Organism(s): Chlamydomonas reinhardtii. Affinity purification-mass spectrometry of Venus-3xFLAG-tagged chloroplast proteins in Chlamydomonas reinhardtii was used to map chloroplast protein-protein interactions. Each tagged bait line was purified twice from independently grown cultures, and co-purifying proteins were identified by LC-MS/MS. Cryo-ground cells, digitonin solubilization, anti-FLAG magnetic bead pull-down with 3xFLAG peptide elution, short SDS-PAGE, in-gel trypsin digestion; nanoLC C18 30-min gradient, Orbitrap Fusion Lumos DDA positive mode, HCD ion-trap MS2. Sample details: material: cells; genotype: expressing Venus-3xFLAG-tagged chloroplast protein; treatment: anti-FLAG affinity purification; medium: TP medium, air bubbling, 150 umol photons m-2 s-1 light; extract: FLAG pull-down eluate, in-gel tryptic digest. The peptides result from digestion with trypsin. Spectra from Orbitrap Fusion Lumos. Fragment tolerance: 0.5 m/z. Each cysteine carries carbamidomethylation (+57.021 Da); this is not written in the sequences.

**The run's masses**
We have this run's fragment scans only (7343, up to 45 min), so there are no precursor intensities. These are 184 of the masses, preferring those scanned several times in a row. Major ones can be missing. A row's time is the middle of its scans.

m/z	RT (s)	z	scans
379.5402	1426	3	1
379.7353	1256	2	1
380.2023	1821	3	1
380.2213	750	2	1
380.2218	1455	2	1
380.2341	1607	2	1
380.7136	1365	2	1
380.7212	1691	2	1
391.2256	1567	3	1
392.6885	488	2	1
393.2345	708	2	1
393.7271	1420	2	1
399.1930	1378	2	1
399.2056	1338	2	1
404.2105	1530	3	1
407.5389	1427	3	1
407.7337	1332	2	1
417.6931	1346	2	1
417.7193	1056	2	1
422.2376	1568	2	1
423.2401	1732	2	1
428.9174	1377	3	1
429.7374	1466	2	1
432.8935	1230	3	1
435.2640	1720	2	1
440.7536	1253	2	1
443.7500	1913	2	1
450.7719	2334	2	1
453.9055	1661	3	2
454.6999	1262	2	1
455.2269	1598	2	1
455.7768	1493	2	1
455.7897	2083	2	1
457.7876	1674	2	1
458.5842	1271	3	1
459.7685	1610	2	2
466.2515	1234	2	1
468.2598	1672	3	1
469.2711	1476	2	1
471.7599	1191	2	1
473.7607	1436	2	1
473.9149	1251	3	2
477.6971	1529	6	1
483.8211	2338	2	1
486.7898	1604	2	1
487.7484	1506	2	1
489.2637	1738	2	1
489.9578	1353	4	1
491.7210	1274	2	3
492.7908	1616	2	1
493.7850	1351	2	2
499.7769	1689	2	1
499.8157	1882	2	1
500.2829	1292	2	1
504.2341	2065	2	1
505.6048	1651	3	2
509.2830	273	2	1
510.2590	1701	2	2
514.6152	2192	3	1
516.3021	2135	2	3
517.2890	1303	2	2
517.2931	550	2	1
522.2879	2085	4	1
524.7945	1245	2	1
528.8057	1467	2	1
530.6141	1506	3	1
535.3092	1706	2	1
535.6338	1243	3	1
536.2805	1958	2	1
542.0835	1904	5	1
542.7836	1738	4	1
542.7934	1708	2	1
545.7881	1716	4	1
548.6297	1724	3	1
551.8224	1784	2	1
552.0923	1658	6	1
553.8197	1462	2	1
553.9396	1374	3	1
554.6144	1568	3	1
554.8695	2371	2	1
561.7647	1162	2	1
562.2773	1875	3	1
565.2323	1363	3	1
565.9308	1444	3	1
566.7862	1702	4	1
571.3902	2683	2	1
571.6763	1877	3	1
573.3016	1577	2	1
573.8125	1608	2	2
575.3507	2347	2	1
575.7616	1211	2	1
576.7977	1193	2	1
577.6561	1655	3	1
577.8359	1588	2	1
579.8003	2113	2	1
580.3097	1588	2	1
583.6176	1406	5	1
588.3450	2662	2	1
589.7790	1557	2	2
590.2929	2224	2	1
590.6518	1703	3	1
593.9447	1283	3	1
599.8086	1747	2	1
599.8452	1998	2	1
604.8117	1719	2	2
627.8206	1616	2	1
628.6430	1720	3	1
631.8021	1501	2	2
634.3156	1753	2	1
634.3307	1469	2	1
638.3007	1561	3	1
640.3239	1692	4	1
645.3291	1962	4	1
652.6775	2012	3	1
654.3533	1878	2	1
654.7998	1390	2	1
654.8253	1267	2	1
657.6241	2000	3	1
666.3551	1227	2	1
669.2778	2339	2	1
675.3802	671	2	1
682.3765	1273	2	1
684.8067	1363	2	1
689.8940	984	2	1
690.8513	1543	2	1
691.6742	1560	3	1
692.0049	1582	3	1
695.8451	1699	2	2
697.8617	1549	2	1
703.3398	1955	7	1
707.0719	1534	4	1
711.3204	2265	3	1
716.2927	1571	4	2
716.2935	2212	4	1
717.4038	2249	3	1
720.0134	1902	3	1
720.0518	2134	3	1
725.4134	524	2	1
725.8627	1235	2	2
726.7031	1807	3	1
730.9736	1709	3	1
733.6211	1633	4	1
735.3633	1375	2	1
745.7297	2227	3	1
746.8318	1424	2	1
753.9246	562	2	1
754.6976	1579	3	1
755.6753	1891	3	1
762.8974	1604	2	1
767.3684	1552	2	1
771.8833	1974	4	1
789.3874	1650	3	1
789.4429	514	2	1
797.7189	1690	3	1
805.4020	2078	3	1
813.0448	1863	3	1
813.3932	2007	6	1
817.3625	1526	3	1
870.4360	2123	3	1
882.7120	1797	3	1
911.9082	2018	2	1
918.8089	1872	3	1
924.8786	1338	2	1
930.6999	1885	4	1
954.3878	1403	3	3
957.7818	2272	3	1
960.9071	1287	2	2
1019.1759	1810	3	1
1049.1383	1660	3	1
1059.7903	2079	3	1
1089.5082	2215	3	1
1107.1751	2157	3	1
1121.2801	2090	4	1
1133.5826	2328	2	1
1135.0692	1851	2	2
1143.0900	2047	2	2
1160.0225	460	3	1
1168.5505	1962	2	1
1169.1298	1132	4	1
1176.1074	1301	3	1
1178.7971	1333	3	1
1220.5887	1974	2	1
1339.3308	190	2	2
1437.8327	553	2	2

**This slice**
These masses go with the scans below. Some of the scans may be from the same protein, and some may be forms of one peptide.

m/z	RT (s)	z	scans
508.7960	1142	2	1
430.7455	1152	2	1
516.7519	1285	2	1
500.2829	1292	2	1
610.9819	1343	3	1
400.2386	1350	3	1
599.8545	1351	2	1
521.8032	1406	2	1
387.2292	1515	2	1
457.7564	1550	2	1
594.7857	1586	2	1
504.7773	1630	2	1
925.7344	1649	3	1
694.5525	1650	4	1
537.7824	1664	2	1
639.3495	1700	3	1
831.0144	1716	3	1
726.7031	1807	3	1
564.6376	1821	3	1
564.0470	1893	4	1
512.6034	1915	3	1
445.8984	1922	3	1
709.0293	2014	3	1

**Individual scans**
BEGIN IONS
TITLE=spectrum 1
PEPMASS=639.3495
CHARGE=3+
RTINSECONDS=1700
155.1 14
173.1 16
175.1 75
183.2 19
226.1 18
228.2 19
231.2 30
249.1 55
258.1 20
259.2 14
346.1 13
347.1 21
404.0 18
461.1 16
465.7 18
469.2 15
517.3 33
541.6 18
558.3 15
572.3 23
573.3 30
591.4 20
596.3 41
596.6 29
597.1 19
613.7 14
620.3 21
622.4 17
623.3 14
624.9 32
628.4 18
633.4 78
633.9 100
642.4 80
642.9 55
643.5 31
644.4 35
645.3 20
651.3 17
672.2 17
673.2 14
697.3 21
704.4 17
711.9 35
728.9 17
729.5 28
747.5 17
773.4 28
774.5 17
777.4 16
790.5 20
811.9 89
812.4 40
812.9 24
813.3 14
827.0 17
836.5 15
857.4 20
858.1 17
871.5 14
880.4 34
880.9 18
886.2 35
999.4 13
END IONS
Candidate peptides:
  EFSLRPAGEREAILTAR | 0.99
Interpreted peaks: {"y1": 175.1, "a2": 249.1, "b3-H2O": 346.1, "y3": 347.1, "y8++": 465.7, "y10++": 558.3, "b10++": 572.3, "y5": 573.3, "y16+++": 596.3, "y12++": 642.4, "y6": 644.4, "b13++": 728.9, "y7": 773.4, "y7 M+1": 774.5, "b15-H2O++": 827.0, "b16++": 871.5}

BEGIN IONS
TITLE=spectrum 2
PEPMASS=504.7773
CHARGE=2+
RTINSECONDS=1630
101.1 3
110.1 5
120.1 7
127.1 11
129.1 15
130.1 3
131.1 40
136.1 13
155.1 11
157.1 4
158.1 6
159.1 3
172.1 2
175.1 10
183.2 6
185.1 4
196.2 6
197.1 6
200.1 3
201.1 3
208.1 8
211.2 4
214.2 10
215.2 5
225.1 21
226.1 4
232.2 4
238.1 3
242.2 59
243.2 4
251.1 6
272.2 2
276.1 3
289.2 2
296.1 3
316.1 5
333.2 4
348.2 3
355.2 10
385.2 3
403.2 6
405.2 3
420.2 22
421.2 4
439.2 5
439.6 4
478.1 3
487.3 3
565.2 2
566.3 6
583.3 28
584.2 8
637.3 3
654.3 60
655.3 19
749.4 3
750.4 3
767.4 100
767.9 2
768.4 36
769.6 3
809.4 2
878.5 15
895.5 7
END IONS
Candidate peptides:
  LQLAYSTGR | 0.99
Interpreted peaks: {"imm Y": 136.1, "y1-H2O": 157.1, "y1-NH3": 158.1, "y1": 175.1, "a2 or y2-H2O": 214.2, "b2-NH3": 225.1, "y2": 232.2, "b2": 242.2, "y3-NH3": 316.1, "y3": 333.2, "b3": 355.2, "y4-NH3": 403.2, "y4": 420.2, "y4 M+1": 421.2, "y5-H2O": 565.2, "y5-NH3": 566.3, "y5": 583.3, "y5 M+1": 584.2, "y6-NH3": 637.3, "y6": 654.3, "y6 M+1": 655.3, "y7-NH3": 750.4, "y7": 767.4, "y8-NH3": 878.5, "y8": 895.5}

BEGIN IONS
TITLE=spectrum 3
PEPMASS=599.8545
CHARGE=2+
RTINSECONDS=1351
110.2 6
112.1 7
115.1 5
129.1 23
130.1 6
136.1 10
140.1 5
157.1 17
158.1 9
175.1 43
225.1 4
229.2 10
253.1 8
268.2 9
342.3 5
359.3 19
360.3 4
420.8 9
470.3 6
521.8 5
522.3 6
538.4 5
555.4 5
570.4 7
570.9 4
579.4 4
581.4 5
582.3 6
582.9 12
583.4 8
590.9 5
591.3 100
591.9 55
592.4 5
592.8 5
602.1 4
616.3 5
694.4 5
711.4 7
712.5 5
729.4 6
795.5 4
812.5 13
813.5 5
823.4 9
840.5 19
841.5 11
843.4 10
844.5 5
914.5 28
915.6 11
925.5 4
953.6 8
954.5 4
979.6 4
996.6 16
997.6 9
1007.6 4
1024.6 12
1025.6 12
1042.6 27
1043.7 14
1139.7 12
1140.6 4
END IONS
Candidate peptides:
  RKANIQELAR | 0.99
Interpreted peaks: {"a1": 129.1, "y1-H2O": 157.1, "y1": 175.1, "y2-NH3": 229.2, "b2-NH3": 268.2, "y3-NH3": 342.3, "y3": 359.3, "y3 M+1": 360.3, "b7++": 420.8, "y9++": 521.8, "a5": 555.4, "b5": 583.4, "parent-H2O++": 591.3, "y5": 616.3, "b6-NH3": 694.4, "y6": 729.4, "a7": 812.5, "b7-NH3": 823.4, "b7": 840.5, "b7 M+1": 841.5, "y7": 843.4, "y7 M+1": 844.5, "y8": 914.5, "y8 M+1": 915.6, "a8": 925.5, "b8": 953.6, "b8 M+1": 954.5, "a9": 996.6, "b9-NH3": 1007.6, "b9": 1024.6, "y9": 1042.6, "y9 M+1": 1043.7}

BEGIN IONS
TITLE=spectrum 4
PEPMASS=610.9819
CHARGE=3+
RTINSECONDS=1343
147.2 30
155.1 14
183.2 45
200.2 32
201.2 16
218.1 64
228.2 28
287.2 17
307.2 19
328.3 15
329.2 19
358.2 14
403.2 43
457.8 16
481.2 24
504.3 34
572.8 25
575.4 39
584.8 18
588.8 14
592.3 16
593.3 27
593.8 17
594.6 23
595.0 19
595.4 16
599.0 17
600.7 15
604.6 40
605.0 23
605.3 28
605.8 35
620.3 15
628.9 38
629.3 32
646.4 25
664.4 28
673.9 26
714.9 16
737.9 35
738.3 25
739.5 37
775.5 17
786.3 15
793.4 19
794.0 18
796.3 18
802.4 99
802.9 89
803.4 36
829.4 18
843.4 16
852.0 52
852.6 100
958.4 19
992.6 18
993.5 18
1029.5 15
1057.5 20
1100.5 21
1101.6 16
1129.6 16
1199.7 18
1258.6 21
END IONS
Candidate peptides:
  KVEQASRDAAEAATGQAK | 0.99
Interpreted peaks: {"y1": 147.2, "a2 or y2-H2O": 200.2, "y2": 218.1, "b2": 228.2, "a3 or y3-NH3": 329.2, "y4": 403.2, "b8++": 457.8, "y5": 504.3, "y6": 575.4, "b11-NH3++ or b11-H2O++": 584.8, "b11++": 593.3, "y12++": 595.0, "parent-H2O+++": 605.3, "b12++": 628.9, "y7": 646.4, "b13++": 664.4, "y14++": 673.9, "b14++": 714.9, "y15++": 737.9, "y8": 775.5, "y16-H2O++": 793.4, "y16++": 802.4, "y9-NH3": 829.4, "y17++": 852.0, "y13-NH3": 1258.6}

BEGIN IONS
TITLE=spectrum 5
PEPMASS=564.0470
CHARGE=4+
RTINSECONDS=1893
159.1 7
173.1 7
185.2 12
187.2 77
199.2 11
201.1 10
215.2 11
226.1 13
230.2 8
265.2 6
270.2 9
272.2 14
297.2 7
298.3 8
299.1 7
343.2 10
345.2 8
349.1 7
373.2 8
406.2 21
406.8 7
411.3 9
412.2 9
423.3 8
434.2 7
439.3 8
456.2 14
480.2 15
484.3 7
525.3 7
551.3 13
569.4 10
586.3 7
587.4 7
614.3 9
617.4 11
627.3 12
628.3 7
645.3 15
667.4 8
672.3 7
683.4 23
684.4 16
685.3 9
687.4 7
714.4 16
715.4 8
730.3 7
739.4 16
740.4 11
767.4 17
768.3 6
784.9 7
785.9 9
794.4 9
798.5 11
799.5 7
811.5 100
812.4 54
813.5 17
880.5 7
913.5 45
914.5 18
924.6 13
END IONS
Candidate peptides:
  IAEAATGAPGAAGSGFIPYFTRK | 0.90
Interpreted peaks: {"b2": 185.2, "y6++": 406.2, "b5": 456.2, "y4": 551.3, "a7": 586.3, "b7": 614.3, "b8-H2O": 667.4, "y12++": 672.3, "y5": 714.4, "y5 M+1": 715.4, "y15++": 784.9, "y6-NH3": 794.4, "y6": 811.5, "y6 M+1": 812.4, "y7": 924.6}

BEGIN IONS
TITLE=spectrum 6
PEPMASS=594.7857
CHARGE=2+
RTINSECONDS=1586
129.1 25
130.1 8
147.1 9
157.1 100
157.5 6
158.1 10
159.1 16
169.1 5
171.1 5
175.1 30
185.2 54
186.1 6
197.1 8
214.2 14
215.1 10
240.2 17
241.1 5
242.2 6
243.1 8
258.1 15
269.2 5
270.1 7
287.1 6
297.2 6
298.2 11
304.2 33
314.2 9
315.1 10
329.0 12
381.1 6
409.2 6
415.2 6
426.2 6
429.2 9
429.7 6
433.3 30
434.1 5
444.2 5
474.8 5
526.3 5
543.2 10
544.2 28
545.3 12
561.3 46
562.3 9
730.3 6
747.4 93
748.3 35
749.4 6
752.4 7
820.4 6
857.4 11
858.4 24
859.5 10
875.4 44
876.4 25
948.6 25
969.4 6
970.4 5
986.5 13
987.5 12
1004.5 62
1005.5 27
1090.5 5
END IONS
Candidate peptides:
  ALEQWQEER | 0.99
Interpreted peaks: {"a2 or y1-H2O": 157.1, "imm W": 159.1, "y1": 175.1, "b2": 185.2, "y2-NH3": 287.1, "b3-NH3": 297.2, "y2": 304.2, "b3": 314.2, "y3-H2O": 415.2, "y6-H2O++": 429.2, "y3": 433.3, "y3 M+1": 434.1, "y4-H2O": 543.2, "y4-NH3": 544.2, "y4-NH3 M+1": 545.3, "y4": 561.3, "y4 M+1": 562.3, "y5-NH3": 730.3, "y5": 747.4, "y5 M+1": 748.3, "y6-H2O or a7": 857.4, "y6-NH3": 858.4, "y6-NH3 M+1": 859.5, "y6": 875.4, "y6 M+1": 876.4, "y7-H2O or a8": 986.5, "y7": 1004.5, "y7 M+1": 1005.5}

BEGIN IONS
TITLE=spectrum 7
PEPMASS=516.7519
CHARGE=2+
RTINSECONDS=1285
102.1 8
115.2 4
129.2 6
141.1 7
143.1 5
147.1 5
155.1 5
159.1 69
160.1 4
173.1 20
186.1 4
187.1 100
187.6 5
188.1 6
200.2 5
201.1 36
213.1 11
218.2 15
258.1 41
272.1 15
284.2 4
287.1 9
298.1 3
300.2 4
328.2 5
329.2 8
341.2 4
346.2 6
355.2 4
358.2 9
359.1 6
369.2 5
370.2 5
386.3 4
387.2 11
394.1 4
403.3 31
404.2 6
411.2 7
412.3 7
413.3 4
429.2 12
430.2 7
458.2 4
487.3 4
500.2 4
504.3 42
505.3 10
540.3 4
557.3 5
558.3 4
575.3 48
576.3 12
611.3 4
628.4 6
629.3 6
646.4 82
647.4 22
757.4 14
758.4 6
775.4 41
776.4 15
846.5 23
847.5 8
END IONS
Compared with scan 4, this peptide measures about 798.43 Da lighter. Recurring here: that scan's y1, y2, y4, y5, y6, y7 and y8.
Candidate peptides:
  DAAEAATGQAK | 0.99
Interpreted peaks: {"y1-H2O": 129.2, "y1": 147.1, "a2": 159.1, "b2": 187.1, "y2-H2O": 200.2, "y2-NH3": 201.1, "y2": 218.2, "b3": 258.1, "y3-H2O": 328.2, "y3-NH3": 329.2, "y3": 346.2, "b4-H2O": 369.2, "y4-NH3": 386.3, "b4": 387.2, "y4": 403.3, "y4 M+1": 404.2, "b5": 458.2, "y5-NH3": 487.3, "y5": 504.3, "y5 M+1": 505.3, "y6-H2O": 557.3, "y6": 575.3, "y6 M+1": 576.3, "y7-H2O": 628.4, "y7-NH3": 629.3, "y7": 646.4, "y7 M+1": 647.4, "y8-H2O": 757.4, "y8": 775.4, "y8 M+1": 776.4, "y9": 846.5, "y9 M+1": 847.5}

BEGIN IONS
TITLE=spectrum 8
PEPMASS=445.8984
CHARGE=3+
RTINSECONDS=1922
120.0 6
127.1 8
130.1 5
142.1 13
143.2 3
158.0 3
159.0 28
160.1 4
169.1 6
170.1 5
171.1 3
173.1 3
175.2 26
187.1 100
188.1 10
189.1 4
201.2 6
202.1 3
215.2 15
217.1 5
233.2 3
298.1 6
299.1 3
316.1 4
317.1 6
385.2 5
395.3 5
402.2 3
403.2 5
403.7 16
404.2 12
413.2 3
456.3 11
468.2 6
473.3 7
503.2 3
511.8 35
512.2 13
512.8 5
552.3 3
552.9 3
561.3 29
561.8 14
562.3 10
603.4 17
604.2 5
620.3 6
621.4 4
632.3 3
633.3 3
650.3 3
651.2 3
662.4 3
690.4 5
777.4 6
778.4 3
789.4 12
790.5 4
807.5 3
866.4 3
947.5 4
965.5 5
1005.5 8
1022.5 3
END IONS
Candidate peptides:
  DVVSEWFAARR | 0.99
Interpreted peaks: {"imm F": 120.0, "imm W": 159.0, "y1": 175.2, "a2": 187.1, "b2": 215.2, "y3": 402.2, "y6++": 403.7, "y4-NH3": 456.3, "y4": 473.3, "y8++": 511.8, "y9++": 561.3, "y5-NH3": 603.4, "y5-NH3 M+1": 604.2, "y6-NH3": 789.4, "y6-NH3 M+1": 790.5, "b9": 1005.5, "y8": 1022.5}

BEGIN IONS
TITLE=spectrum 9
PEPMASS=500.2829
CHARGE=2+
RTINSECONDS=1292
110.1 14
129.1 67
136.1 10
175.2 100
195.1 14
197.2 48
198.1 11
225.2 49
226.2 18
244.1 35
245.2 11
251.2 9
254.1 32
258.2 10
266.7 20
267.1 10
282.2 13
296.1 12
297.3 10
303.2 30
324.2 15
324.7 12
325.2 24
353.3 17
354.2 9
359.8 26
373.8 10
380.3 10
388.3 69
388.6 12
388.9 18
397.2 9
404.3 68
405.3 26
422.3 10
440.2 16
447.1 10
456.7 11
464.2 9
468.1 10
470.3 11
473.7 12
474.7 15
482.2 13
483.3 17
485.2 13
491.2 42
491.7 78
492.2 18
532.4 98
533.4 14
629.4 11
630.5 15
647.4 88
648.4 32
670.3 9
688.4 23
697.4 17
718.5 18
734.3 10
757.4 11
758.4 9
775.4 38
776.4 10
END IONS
Candidate peptides:
  (-17.03)-QLGADKTKR | 0.99
Interpreted peaks: {"y1": 175.2, "a2": 197.2, "b2": 225.2, "a3": 254.1, "y4++": 266.7, "b3": 282.2, "y2": 303.2, "y5++": 324.2, "b4": 353.3, "y6++": 359.8, "y7++": 388.3, "y3": 404.3, "y3 M+1": 405.3, "b5": 468.1, "parent-H2O++": 491.2, "y4": 532.4, "y4 M+1": 533.4, "y5-H2O": 629.4, "y5": 647.4, "y5 M+1": 648.4, "b7": 697.4, "y6": 718.5, "y7-H2O": 757.4, "y7": 775.4, "y7 M+1": 776.4}

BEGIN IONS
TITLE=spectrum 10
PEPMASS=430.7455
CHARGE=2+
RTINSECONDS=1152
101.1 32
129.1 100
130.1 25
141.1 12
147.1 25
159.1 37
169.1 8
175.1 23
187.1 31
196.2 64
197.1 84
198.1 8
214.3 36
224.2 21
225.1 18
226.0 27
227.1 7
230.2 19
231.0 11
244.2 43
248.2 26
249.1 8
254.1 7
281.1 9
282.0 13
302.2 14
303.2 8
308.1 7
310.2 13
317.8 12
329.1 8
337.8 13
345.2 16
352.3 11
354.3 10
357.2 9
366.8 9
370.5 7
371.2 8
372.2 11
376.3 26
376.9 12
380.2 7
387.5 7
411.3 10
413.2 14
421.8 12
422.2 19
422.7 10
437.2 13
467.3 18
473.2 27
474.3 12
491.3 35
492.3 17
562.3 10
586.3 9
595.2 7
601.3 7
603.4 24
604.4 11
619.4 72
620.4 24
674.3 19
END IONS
Candidate peptides:
  QLGADKTK | 0.99
Interpreted peaks: {"a1": 101.1, "y1-H2O": 129.1, "y1": 147.1, "a2": 214.3, "b2-H2O": 224.2, "y2-H2O": 230.2, "y2": 248.2, "b3-H2O": 281.1, "y6++": 310.2, "b4-H2O": 352.3, "y7++": 366.8, "y3": 376.3, "parent-H2O++": 421.8, "b5-H2O": 467.3, "y4-H2O": 473.2, "y4": 491.3, "y5": 562.3, "b6-H2O": 595.2, "y6-H2O": 601.3, "y6": 619.4, "y6 M+1": 620.4}

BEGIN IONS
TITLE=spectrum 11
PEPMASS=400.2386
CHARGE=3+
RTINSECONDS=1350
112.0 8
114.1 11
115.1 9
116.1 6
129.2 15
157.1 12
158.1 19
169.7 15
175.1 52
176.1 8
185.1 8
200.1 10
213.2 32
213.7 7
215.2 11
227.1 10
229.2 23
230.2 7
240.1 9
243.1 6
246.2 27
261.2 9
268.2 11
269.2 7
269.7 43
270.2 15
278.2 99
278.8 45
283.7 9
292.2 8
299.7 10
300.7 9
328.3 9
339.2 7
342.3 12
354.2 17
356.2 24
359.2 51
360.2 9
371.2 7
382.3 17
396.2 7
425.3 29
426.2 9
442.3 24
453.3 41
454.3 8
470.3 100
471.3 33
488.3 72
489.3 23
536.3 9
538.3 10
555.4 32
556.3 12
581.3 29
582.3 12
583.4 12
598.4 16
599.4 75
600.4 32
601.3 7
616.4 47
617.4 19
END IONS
The same neutral mass as scan 3, in a different charge state and at about the same time. The peaks in common include that scan's y1, y3 and y5.
Candidate peptides:
  RKANIQELAR | 0.99
Interpreted peaks: {"a1": 129.2, "y1-H2O": 157.1, "y1-NH3": 158.1, "y1": 175.1, "y2-NH3": 229.2, "y2": 246.2, "b2-NH3": 268.2, "b5++": 292.2, "a3": 328.3, "b3-NH3": 339.2, "b3 or b6++": 356.2, "y3": 359.2, "y3 M+1": 360.2, "a4": 442.3, "b4-NH3": 453.3, "b4-NH3 M+1": 454.3, "b4": 470.3, "b4 M+1": 471.3, "y4": 488.3, "y4 M+1": 489.3, "y5": 616.4, "y5 M+1": 617.4}

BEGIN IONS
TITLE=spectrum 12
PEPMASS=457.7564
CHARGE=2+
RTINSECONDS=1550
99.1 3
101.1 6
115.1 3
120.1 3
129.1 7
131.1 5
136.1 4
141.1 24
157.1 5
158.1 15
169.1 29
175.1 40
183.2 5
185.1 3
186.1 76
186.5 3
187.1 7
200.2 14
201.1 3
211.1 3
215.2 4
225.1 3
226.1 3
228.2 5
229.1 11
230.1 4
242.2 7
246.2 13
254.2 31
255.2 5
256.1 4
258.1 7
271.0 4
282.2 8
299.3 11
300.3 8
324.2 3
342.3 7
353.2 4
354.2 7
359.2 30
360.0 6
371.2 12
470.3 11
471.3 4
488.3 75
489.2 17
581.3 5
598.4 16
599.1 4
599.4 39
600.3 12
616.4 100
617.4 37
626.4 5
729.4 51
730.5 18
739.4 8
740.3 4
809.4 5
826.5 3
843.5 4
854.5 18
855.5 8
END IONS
Compared with scan 11, the neutral mass is about 284.20 Da lighter. Recurring here: scan 11's y1, y2, y3, y4 and y5. Shifted by that mass: that scan's b4 to 186.1 (b2 here).
Candidate peptides:
  ANIQELAR | 0.99
Interpreted peaks: {"y1-H2O": 157.1, "a2 or y1-NH3": 158.1, "b2-NH3": 169.1, "y1": 175.1, "b2": 186.1, "y2-H2O": 228.2, "y2-NH3": 229.1, "y2": 246.2, "b3-NH3": 282.2, "b3": 299.3, "y3-NH3": 342.3, "y3": 359.2, "y4-H2O": 470.3, "y4": 488.3, "y4 M+1": 489.2, "y5-H2O": 598.4, "y5": 616.4, "y5 M+1": 617.4, "y6": 729.4, "y6 M+1": 730.5, "y7-NH3": 826.5, "y7": 843.5}

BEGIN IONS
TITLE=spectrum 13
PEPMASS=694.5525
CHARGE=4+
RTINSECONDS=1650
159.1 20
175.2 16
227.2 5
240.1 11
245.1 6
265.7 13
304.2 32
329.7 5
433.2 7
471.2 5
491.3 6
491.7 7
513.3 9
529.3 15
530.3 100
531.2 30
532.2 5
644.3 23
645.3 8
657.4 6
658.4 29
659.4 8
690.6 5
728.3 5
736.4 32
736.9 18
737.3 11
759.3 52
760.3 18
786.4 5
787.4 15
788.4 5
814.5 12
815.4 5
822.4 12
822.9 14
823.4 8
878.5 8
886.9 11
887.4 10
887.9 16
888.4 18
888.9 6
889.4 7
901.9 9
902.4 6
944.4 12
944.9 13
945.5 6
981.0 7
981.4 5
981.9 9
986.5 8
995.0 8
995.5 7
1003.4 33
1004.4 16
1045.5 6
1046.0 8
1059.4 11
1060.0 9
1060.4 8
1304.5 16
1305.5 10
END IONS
Candidate peptides:
  GAREDDDEDEGDVRGWWEKPEER | 0.99
Interpreted peaks: {"imm W": 159.1, "y1": 175.2, "y2": 304.2, "y5++": 329.7, "y3": 433.2, "y11+++": 491.3, "y4-NH3": 513.3, "b5": 529.3, "y4": 530.3, "y4 M+1": 531.2, "b6": 644.3, "b6 M+1": 645.3, "y5": 658.4, "y5 M+1": 659.4, "y11++": 736.4, "b7": 759.3, "b7 M+1": 760.3, "y6": 787.4, "y6 M+1": 788.4, "y13++": 822.9, "y14++": 886.9, "b8": 888.4, "b16++": 901.9, "y15++": 944.4, "b17++": 995.0, "b9": 1003.4, "b9 M+1": 1004.4, "b18++": 1059.4, "b12": 1304.5, "b12 M+1": 1305.5}

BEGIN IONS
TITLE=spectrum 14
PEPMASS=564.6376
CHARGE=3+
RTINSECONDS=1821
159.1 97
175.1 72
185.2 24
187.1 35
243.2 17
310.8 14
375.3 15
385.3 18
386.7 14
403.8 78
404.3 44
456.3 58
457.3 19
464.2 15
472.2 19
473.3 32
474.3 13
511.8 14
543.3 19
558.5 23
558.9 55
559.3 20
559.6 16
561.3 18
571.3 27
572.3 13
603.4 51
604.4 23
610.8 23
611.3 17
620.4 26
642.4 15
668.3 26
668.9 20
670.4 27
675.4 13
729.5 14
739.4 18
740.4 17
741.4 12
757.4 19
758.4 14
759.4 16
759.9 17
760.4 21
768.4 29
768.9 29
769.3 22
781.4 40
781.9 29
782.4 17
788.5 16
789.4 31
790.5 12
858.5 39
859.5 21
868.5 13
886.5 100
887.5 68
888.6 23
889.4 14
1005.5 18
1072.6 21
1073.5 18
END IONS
Compared with scan 8, this peptide measures about 356.22 Da heavier. Recurring here: that scan's y1, y4, y6++, y8++ and y9++. Moved by the same mass: that scan's b2 to 571.3 (b5 here).
Candidate peptides:
  LSRDVVSEWFAARR | 0.99
Interpreted peaks: {"imm W": 159.1, "y1": 175.1, "y5++": 310.8, "y3-NH3": 385.3, "y6++": 403.8, "y4-NH3": 456.3, "y4-NH3 M+1": 457.3, "b4": 472.2, "y4": 473.3, "y4 M+1": 474.3, "y8++": 511.8, "a5": 543.3, "parent-H2O+++": 558.9, "y9++": 561.3, "b5": 571.3, "b5 M+1": 572.3, "y10++": 611.3, "y5": 620.4, "a6": 642.4, "y11++": 668.3, "b6": 670.4, "b7-H2O": 739.4, "b7": 757.4, "b13++": 759.4, "y6-NH3 or y13++": 789.4, "b8-H2O": 868.5, "b8": 886.5, "b8 M+1": 887.5, "y8-NH3": 1005.5, "b9": 1072.6, "b9 M+1": 1073.5}

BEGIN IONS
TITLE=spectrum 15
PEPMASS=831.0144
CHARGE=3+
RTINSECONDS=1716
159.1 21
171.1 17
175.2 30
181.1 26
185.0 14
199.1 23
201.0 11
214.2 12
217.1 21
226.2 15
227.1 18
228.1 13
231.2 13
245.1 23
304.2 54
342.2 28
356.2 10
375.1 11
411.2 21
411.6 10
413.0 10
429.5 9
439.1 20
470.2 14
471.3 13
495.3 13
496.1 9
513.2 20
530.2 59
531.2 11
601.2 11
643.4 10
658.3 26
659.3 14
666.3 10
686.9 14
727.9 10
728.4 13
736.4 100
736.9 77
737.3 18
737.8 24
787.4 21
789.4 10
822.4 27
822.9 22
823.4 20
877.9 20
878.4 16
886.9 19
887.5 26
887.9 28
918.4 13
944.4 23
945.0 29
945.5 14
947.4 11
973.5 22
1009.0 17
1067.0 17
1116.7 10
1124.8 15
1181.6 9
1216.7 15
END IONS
Against scan 13, the neutral mass is about 284.16 Da lighter. The peaks in common include that scan's y2, y4, y5, y6, y11++, y13++, y14++ and y15++. Shifted by that mass: that scan's b5 to 245.1 (b2 here).
Candidate peptides:
  EDDDEDEGDVRGWWEKPEER | 0.99
Interpreted peaks: {"imm W": 159.1, "y1": 175.2, "a2 or y3++": 217.1, "b2-H2O": 227.1, "b2": 245.1, "y2": 304.2, "y4": 530.2, "y4 M+1": 531.2, "y5": 658.3, "y5 M+1": 659.3, "y10++": 686.9, "y11++": 736.4, "y6": 787.4, "y13++": 822.4, "y14++": 886.9, "y15++": 944.4, "y7": 973.5, "y16++": 1009.0, "y19++": 1181.6, "y9": 1216.7}

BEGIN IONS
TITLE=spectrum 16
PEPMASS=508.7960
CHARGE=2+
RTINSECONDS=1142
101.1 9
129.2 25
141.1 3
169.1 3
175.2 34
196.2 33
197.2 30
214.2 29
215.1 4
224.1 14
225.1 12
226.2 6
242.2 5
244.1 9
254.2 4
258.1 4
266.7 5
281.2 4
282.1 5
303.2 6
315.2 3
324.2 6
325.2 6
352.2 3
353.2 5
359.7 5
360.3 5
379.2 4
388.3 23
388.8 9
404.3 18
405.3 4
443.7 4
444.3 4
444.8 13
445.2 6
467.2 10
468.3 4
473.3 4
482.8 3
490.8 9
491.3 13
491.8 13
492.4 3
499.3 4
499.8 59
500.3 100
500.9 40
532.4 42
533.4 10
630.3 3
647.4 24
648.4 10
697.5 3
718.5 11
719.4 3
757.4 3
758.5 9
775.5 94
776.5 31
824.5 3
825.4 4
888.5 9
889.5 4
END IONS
Relative to scan 9, the neutral mass is about 17.03 Da heavier. Shared peaks include scan 9's y4, y4++, y5, y5++, y6, y6++, y7 and y7++. Shifted by that mass: scan 9's b2 to 242.2.
Candidate peptides:
  QLGADKTKR | 0.99
Interpreted peaks: {"a1": 101.1, "y1": 175.2, "a2": 214.2, "b2-H2O": 224.1, "b2": 242.2, "y4++": 266.7, "b3-H2O": 281.2, "b3-NH3": 282.1, "y2": 303.2, "y5++": 324.2, "b4-H2O": 352.2, "b4-NH3": 353.2, "y6++": 359.7, "y7++": 388.3, "y3": 404.3, "y3 M+1": 405.3, "y8++": 444.8, "b5-H2O": 467.2, "parent-H2O++": 499.8, "y4": 532.4, "y4 M+1": 533.4, "y5-NH3": 630.3, "y5": 647.4, "y5 M+1": 648.4, "b7-NH3": 697.5, "y6": 718.5, "y6 M+1": 719.4, "y7-H2O": 757.4, "y7-NH3": 758.5, "y7": 775.5, "y7 M+1": 776.5, "b8-H2O": 824.5, "b8-NH3": 825.4, "y8": 888.5, "y8 M+1": 889.5}

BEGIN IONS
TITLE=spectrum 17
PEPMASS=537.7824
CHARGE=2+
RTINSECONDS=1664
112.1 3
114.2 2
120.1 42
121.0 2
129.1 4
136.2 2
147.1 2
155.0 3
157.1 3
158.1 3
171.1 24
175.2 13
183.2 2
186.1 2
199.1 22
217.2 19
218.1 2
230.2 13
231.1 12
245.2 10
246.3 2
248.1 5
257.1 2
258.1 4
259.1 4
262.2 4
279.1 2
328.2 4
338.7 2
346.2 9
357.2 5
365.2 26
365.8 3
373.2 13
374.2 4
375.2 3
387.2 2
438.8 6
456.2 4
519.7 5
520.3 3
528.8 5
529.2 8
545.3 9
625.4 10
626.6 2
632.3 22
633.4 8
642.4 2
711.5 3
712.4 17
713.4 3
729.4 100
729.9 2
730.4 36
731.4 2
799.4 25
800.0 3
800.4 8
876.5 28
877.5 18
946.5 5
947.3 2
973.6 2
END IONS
Candidate peptides:
  TPFPSGDVVR | 0.99
Interpreted peaks: {"imm F": 120.1, "y1-H2O": 157.1, "a2": 171.1, "y1": 175.2, "b2": 199.1, "y2-NH3": 257.1, "b3-H2O": 328.2, "b3": 346.2, "y7++": 365.2, "y3": 373.2, "y3 M+1": 374.2, "y8++": 438.8, "parent-H2O++": 528.8, "y5": 545.3, "y6": 632.3, "y6 M+1": 633.4, "y7-H2O": 711.5, "y7-NH3": 712.4, "y7-NH3 M+1": 713.4, "y7": 729.4, "y8": 876.5, "y8 M+1": 877.5, "y9": 973.6}

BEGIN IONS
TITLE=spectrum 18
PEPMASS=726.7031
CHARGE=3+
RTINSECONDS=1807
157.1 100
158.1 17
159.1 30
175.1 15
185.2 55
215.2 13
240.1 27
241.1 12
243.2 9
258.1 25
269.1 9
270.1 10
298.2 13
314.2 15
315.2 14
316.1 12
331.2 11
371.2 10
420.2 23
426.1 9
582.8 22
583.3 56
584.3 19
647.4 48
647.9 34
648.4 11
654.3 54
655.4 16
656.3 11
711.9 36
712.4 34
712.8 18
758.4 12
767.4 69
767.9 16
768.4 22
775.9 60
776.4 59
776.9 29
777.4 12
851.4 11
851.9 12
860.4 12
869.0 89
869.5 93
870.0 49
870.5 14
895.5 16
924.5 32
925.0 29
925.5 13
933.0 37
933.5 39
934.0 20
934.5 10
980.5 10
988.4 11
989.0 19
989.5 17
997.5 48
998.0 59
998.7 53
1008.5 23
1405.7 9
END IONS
Compared with scan 6, the neutral mass is about 989.53 Da heavier. The peaks in common include scan 6's b2, b3 and y1.
Candidate peptides:
  ALEQWQEERLQLAYSTGR | 0.99
Interpreted peaks: {"a2 or y1-H2O": 157.1, "imm W": 159.1, "y1": 175.1, "b2": 185.2, "y2-NH3": 215.2, "b3": 314.2, "y4": 420.2, "y10++": 582.8, "y5": 583.3, "y5 M+1": 584.3, "y11++": 647.4, "y6": 654.3, "y6 M+1": 655.4, "y12++": 711.9, "y7": 767.4, "y13++": 775.9, "y14++": 869.0, "y8": 895.5, "y15++": 933.0, "y16-H2O++": 988.4, "y16++": 997.5, "y9": 1008.5, "y12-NH3": 1405.7}

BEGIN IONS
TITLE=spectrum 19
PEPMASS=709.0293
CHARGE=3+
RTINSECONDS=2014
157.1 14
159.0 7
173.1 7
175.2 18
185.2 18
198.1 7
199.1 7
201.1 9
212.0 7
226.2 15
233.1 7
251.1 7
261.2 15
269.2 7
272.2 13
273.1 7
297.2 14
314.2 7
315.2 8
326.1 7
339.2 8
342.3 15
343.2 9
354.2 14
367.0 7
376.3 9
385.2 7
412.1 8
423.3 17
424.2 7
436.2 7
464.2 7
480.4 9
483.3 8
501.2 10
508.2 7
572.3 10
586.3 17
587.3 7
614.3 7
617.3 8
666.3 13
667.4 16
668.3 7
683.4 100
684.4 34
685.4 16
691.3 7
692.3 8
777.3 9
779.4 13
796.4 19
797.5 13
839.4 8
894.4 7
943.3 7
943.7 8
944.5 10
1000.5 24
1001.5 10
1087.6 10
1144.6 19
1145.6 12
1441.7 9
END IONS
Compared with scan 5, this peptide measures about 128.09 Da lighter. The peaks in common include that scan's b2 and b7. Shifted by that mass, divided by the ion's charge: that scan's y4 to 423.3 (y3 here), y5 to 586.3 (y4 here), y6 to 683.4 (y5 here), y6++ to 342.3 (y5++ here), y7 to 796.4 (y6 here).
Candidate peptides:
  IAEAATGAPGAAGSGFIPYFTR | 0.99
Interpreted peaks: {"a2 or y1-H2O": 157.1, "y1": 175.2, "b2": 185.2, "y3++": 212.0, "b3-NH3": 297.2, "b3": 314.2, "y5++": 342.3, "b4": 385.2, "y3": 423.3, "y4": 586.3, "y4 M+1": 587.3, "b7": 614.3, "y5-NH3": 666.3, "b8-H2O": 667.4, "b8-H2O M+1": 668.3, "y5": 683.4, "y5 M+1": 684.4, "y6-NH3": 779.4, "y6": 796.4, "y6 M+1": 797.5, "b10": 839.4, "y8": 1000.5, "y8 M+1": 1001.5, "y9": 1087.6, "y10": 1144.6, "y10 M+1": 1145.6}

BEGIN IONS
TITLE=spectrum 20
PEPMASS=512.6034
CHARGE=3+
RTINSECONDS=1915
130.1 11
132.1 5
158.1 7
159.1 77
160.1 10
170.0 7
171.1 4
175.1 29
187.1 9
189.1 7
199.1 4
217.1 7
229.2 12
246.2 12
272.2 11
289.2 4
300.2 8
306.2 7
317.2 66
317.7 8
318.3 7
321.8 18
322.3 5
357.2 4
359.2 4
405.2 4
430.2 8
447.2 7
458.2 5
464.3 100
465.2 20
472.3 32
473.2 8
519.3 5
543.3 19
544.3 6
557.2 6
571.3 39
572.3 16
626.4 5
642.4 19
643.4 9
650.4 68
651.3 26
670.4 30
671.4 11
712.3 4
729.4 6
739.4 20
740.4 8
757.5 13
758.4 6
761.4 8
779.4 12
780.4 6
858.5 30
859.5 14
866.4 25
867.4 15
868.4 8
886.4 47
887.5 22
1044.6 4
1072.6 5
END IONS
Compared with scan 14, this peptide measures about 156.10 Da lighter. The peaks in common include scan 14's b4, b5, b6, b7, b8, b9 and y1. Shifted by that mass: scan 14's y4 to 317.2 (y3 here), y5 to 464.3 (y4 here).
Candidate peptides:
  LSRDVVSEWFAAR | 0.99
Interpreted peaks: {"y1-NH3": 158.1, "imm W": 159.1, "y1": 175.1, "y2-NH3": 229.2, "y2": 246.2, "y3-NH3": 300.2, "y3": 317.2, "b3": 357.2, "y4-NH3": 447.2, "y4": 464.3, "y4 M+1": 465.2, "b4": 472.3, "b4 M+1": 473.2, "a5": 543.3, "b5": 571.3, "b5 M+1": 572.3, "y5": 650.4, "y5 M+1": 651.3, "b6": 670.4, "b6 M+1": 671.4, "b7-H2O": 739.4, "b7": 757.5, "b7 M+1": 758.4, "y6-H2O": 761.4, "y6": 779.4, "y6 M+1": 780.4, "y7": 866.4, "y7 M+1": 867.4, "b8": 886.4, "b8 M+1": 887.5, "b9": 1072.6}

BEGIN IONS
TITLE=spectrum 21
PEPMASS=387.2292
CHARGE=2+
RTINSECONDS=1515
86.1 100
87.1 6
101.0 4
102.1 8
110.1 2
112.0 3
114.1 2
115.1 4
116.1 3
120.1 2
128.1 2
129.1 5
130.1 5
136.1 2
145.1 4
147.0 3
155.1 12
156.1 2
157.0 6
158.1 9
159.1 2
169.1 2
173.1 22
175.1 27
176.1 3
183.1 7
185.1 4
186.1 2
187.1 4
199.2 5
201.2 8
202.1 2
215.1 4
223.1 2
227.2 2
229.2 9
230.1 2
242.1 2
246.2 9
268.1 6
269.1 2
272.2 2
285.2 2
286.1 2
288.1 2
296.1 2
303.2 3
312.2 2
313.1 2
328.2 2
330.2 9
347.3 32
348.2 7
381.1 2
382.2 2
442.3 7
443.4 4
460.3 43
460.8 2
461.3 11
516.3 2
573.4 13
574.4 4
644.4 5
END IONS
Relative to scan 1, this peptide measures about 1142.58 Da lighter. Recurring here: scan 1's y1, y3, y5 and y6.
Candidate peptides:
  EAILTAR | 0.98
Interpreted peaks: {"imm L/I": 86.1, "a1": 102.1, "y1-NH3": 158.1, "a2": 173.1, "y1": 175.1, "b2-H2O": 183.1, "b2": 201.2, "y2-NH3": 229.2, "y2": 246.2, "a3": 286.1, "b3-H2O": 296.1, "y3-NH3": 330.2, "y3": 347.3, "y4-H2O": 442.3, "y4": 460.3, "y5": 573.4, "y5 M+1": 574.4, "y6": 644.4}

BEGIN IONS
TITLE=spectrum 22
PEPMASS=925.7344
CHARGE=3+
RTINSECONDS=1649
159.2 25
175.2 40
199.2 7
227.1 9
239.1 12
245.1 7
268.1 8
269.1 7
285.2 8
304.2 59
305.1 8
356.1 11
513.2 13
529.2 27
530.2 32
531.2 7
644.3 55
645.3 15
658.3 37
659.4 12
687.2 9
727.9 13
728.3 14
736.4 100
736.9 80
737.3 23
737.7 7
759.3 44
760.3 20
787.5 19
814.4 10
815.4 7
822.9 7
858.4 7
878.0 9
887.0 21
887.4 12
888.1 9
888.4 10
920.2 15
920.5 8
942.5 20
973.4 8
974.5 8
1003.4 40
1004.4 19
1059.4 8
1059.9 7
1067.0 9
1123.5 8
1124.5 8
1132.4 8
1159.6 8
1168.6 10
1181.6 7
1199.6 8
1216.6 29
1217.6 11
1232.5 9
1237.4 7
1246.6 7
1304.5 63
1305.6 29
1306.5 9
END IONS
The same neutral mass as scan 13, in a different charge state and at about the same time. The peaks in common include that scan's b18++, y1, y2, y4, y5, y6, y11++ and y14++.
Candidate peptides:
  GAREDDDEDEGDVRGWWEKPEER | 0.99
Interpreted peaks: {"imm W": 159.2, "y1": 175.2, "b3-NH3": 268.1, "b3": 285.2, "y2": 304.2, "y4-NH3": 513.2, "b5": 529.2, "y4": 530.2, "y4 M+1": 531.2, "b6": 644.3, "b6 M+1": 645.3, "y5": 658.3, "y5 M+1": 659.4, "y11-NH3++ or y11-H2O++": 727.9, "y11++": 736.4, "b7": 759.3, "b7 M+1": 760.3, "y6": 787.5, "y14-H2O++": 878.0, "y14++": 887.0, "y7": 973.4, "b9": 1003.4, "b9 M+1": 1004.4, "b18++": 1059.4, "b19++": 1123.5, "b10": 1132.4, "y8": 1159.6, "y19++": 1181.6, "y9-NH3": 1199.6, "y9": 1216.6, "y9 M+1": 1217.6, "b12": 1304.5, "b12 M+1": 1305.6}

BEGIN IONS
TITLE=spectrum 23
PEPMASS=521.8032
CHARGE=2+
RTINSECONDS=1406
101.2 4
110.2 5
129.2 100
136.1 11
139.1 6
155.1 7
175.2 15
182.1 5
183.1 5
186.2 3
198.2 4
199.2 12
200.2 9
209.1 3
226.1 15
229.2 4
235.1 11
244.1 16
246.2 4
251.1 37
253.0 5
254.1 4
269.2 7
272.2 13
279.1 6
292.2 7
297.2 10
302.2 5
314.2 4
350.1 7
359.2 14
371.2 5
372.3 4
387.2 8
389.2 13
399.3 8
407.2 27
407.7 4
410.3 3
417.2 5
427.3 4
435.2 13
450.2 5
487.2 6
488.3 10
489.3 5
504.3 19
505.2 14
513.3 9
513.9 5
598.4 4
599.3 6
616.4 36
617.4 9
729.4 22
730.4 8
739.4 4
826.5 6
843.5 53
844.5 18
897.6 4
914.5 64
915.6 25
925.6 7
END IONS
Relative to scan 12, this peptide measures about 128.09 Da heavier. Recurring here: that scan's y1, y2, y3, y4, y5, y6 and y7. Moved by the same mass: that scan's b2 to 314.2 (b3 here), b3 to 427.3 (b4 here).
Candidate peptides:
  KANIQELAR | 0.99
Interpreted peaks: {"a1": 101.2, "y1": 175.2, "b2-H2O": 182.1, "b2": 200.2, "y2-NH3": 229.2, "y2": 246.2, "b3-NH3": 297.2, "b3": 314.2, "y3": 359.2, "a4 or b7++": 399.3, "b4-NH3": 410.3, "b4": 427.3, "y4": 488.3, "y5-H2O": 598.4, "y5-NH3": 599.3, "y5": 616.4, "y5 M+1": 617.4, "y6": 729.4, "y6 M+1": 730.4, "y7-NH3": 826.5, "y7": 843.5, "y7 M+1": 844.5, "y8-NH3": 897.6, "y8": 914.5, "y8 M+1": 915.6}

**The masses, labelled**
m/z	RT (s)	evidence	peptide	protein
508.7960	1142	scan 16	QLGADKTKR	OCP3
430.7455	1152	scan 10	QLGADKTK	OCP3
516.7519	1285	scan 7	DAAEAATGQAK	OCP3
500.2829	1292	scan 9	(-17.03)-QLGADKTKR	OCP3
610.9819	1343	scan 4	KVEQASRDAAEAATGQAK	OCP3
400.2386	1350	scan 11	RKANIQELAR	OCP3
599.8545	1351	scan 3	RKANIQELAR	OCP3
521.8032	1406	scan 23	KANIQELAR	OCP3
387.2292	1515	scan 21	EAILTAR	OCP3
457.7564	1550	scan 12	ANIQELAR	OCP3
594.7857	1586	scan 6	ALEQWQEER	OCP3
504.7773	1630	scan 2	LQLAYSTGR	OCP3
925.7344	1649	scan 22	GAREDDDEDEGDVRGWWEKPEER	OCP3
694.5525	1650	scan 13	GAREDDDEDEGDVRGWWEKPEER	OCP3
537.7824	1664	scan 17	TPFPSGDVVR	OCP3
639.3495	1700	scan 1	EFSLRPAGEREAILTAR	OCP3
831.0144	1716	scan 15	EDDDEDEGDVRGWWEKPEER	OCP3
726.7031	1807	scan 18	ALEQWQEERLQLAYSTGR	OCP3
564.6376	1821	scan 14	LSRDVVSEWFAARR	OCP3
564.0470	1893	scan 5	IAEAATGAPGAAGSGFIPYFTRK	OCP3
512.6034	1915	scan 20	LSRDVVSEWFAAR	OCP3
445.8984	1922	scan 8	DVVSEWFAARR	OCP3
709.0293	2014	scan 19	IAEAATGAPGAAGSGFIPYFTR	OCP3

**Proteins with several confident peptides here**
- Scans 1, 2, 3, 4, 5, 6, 7, 8, 9, 10, 11, 12, 13, 14, 15, 16, 17, 18, 19, 20, 21, 22 and 23: 20 peptides of Ocp3 (OCP3, B0F9V8). These scans cover residues 125-147, 156-183, 198-214, 222-239, 244-275, 291-300 and 308-321 of its 512 residues.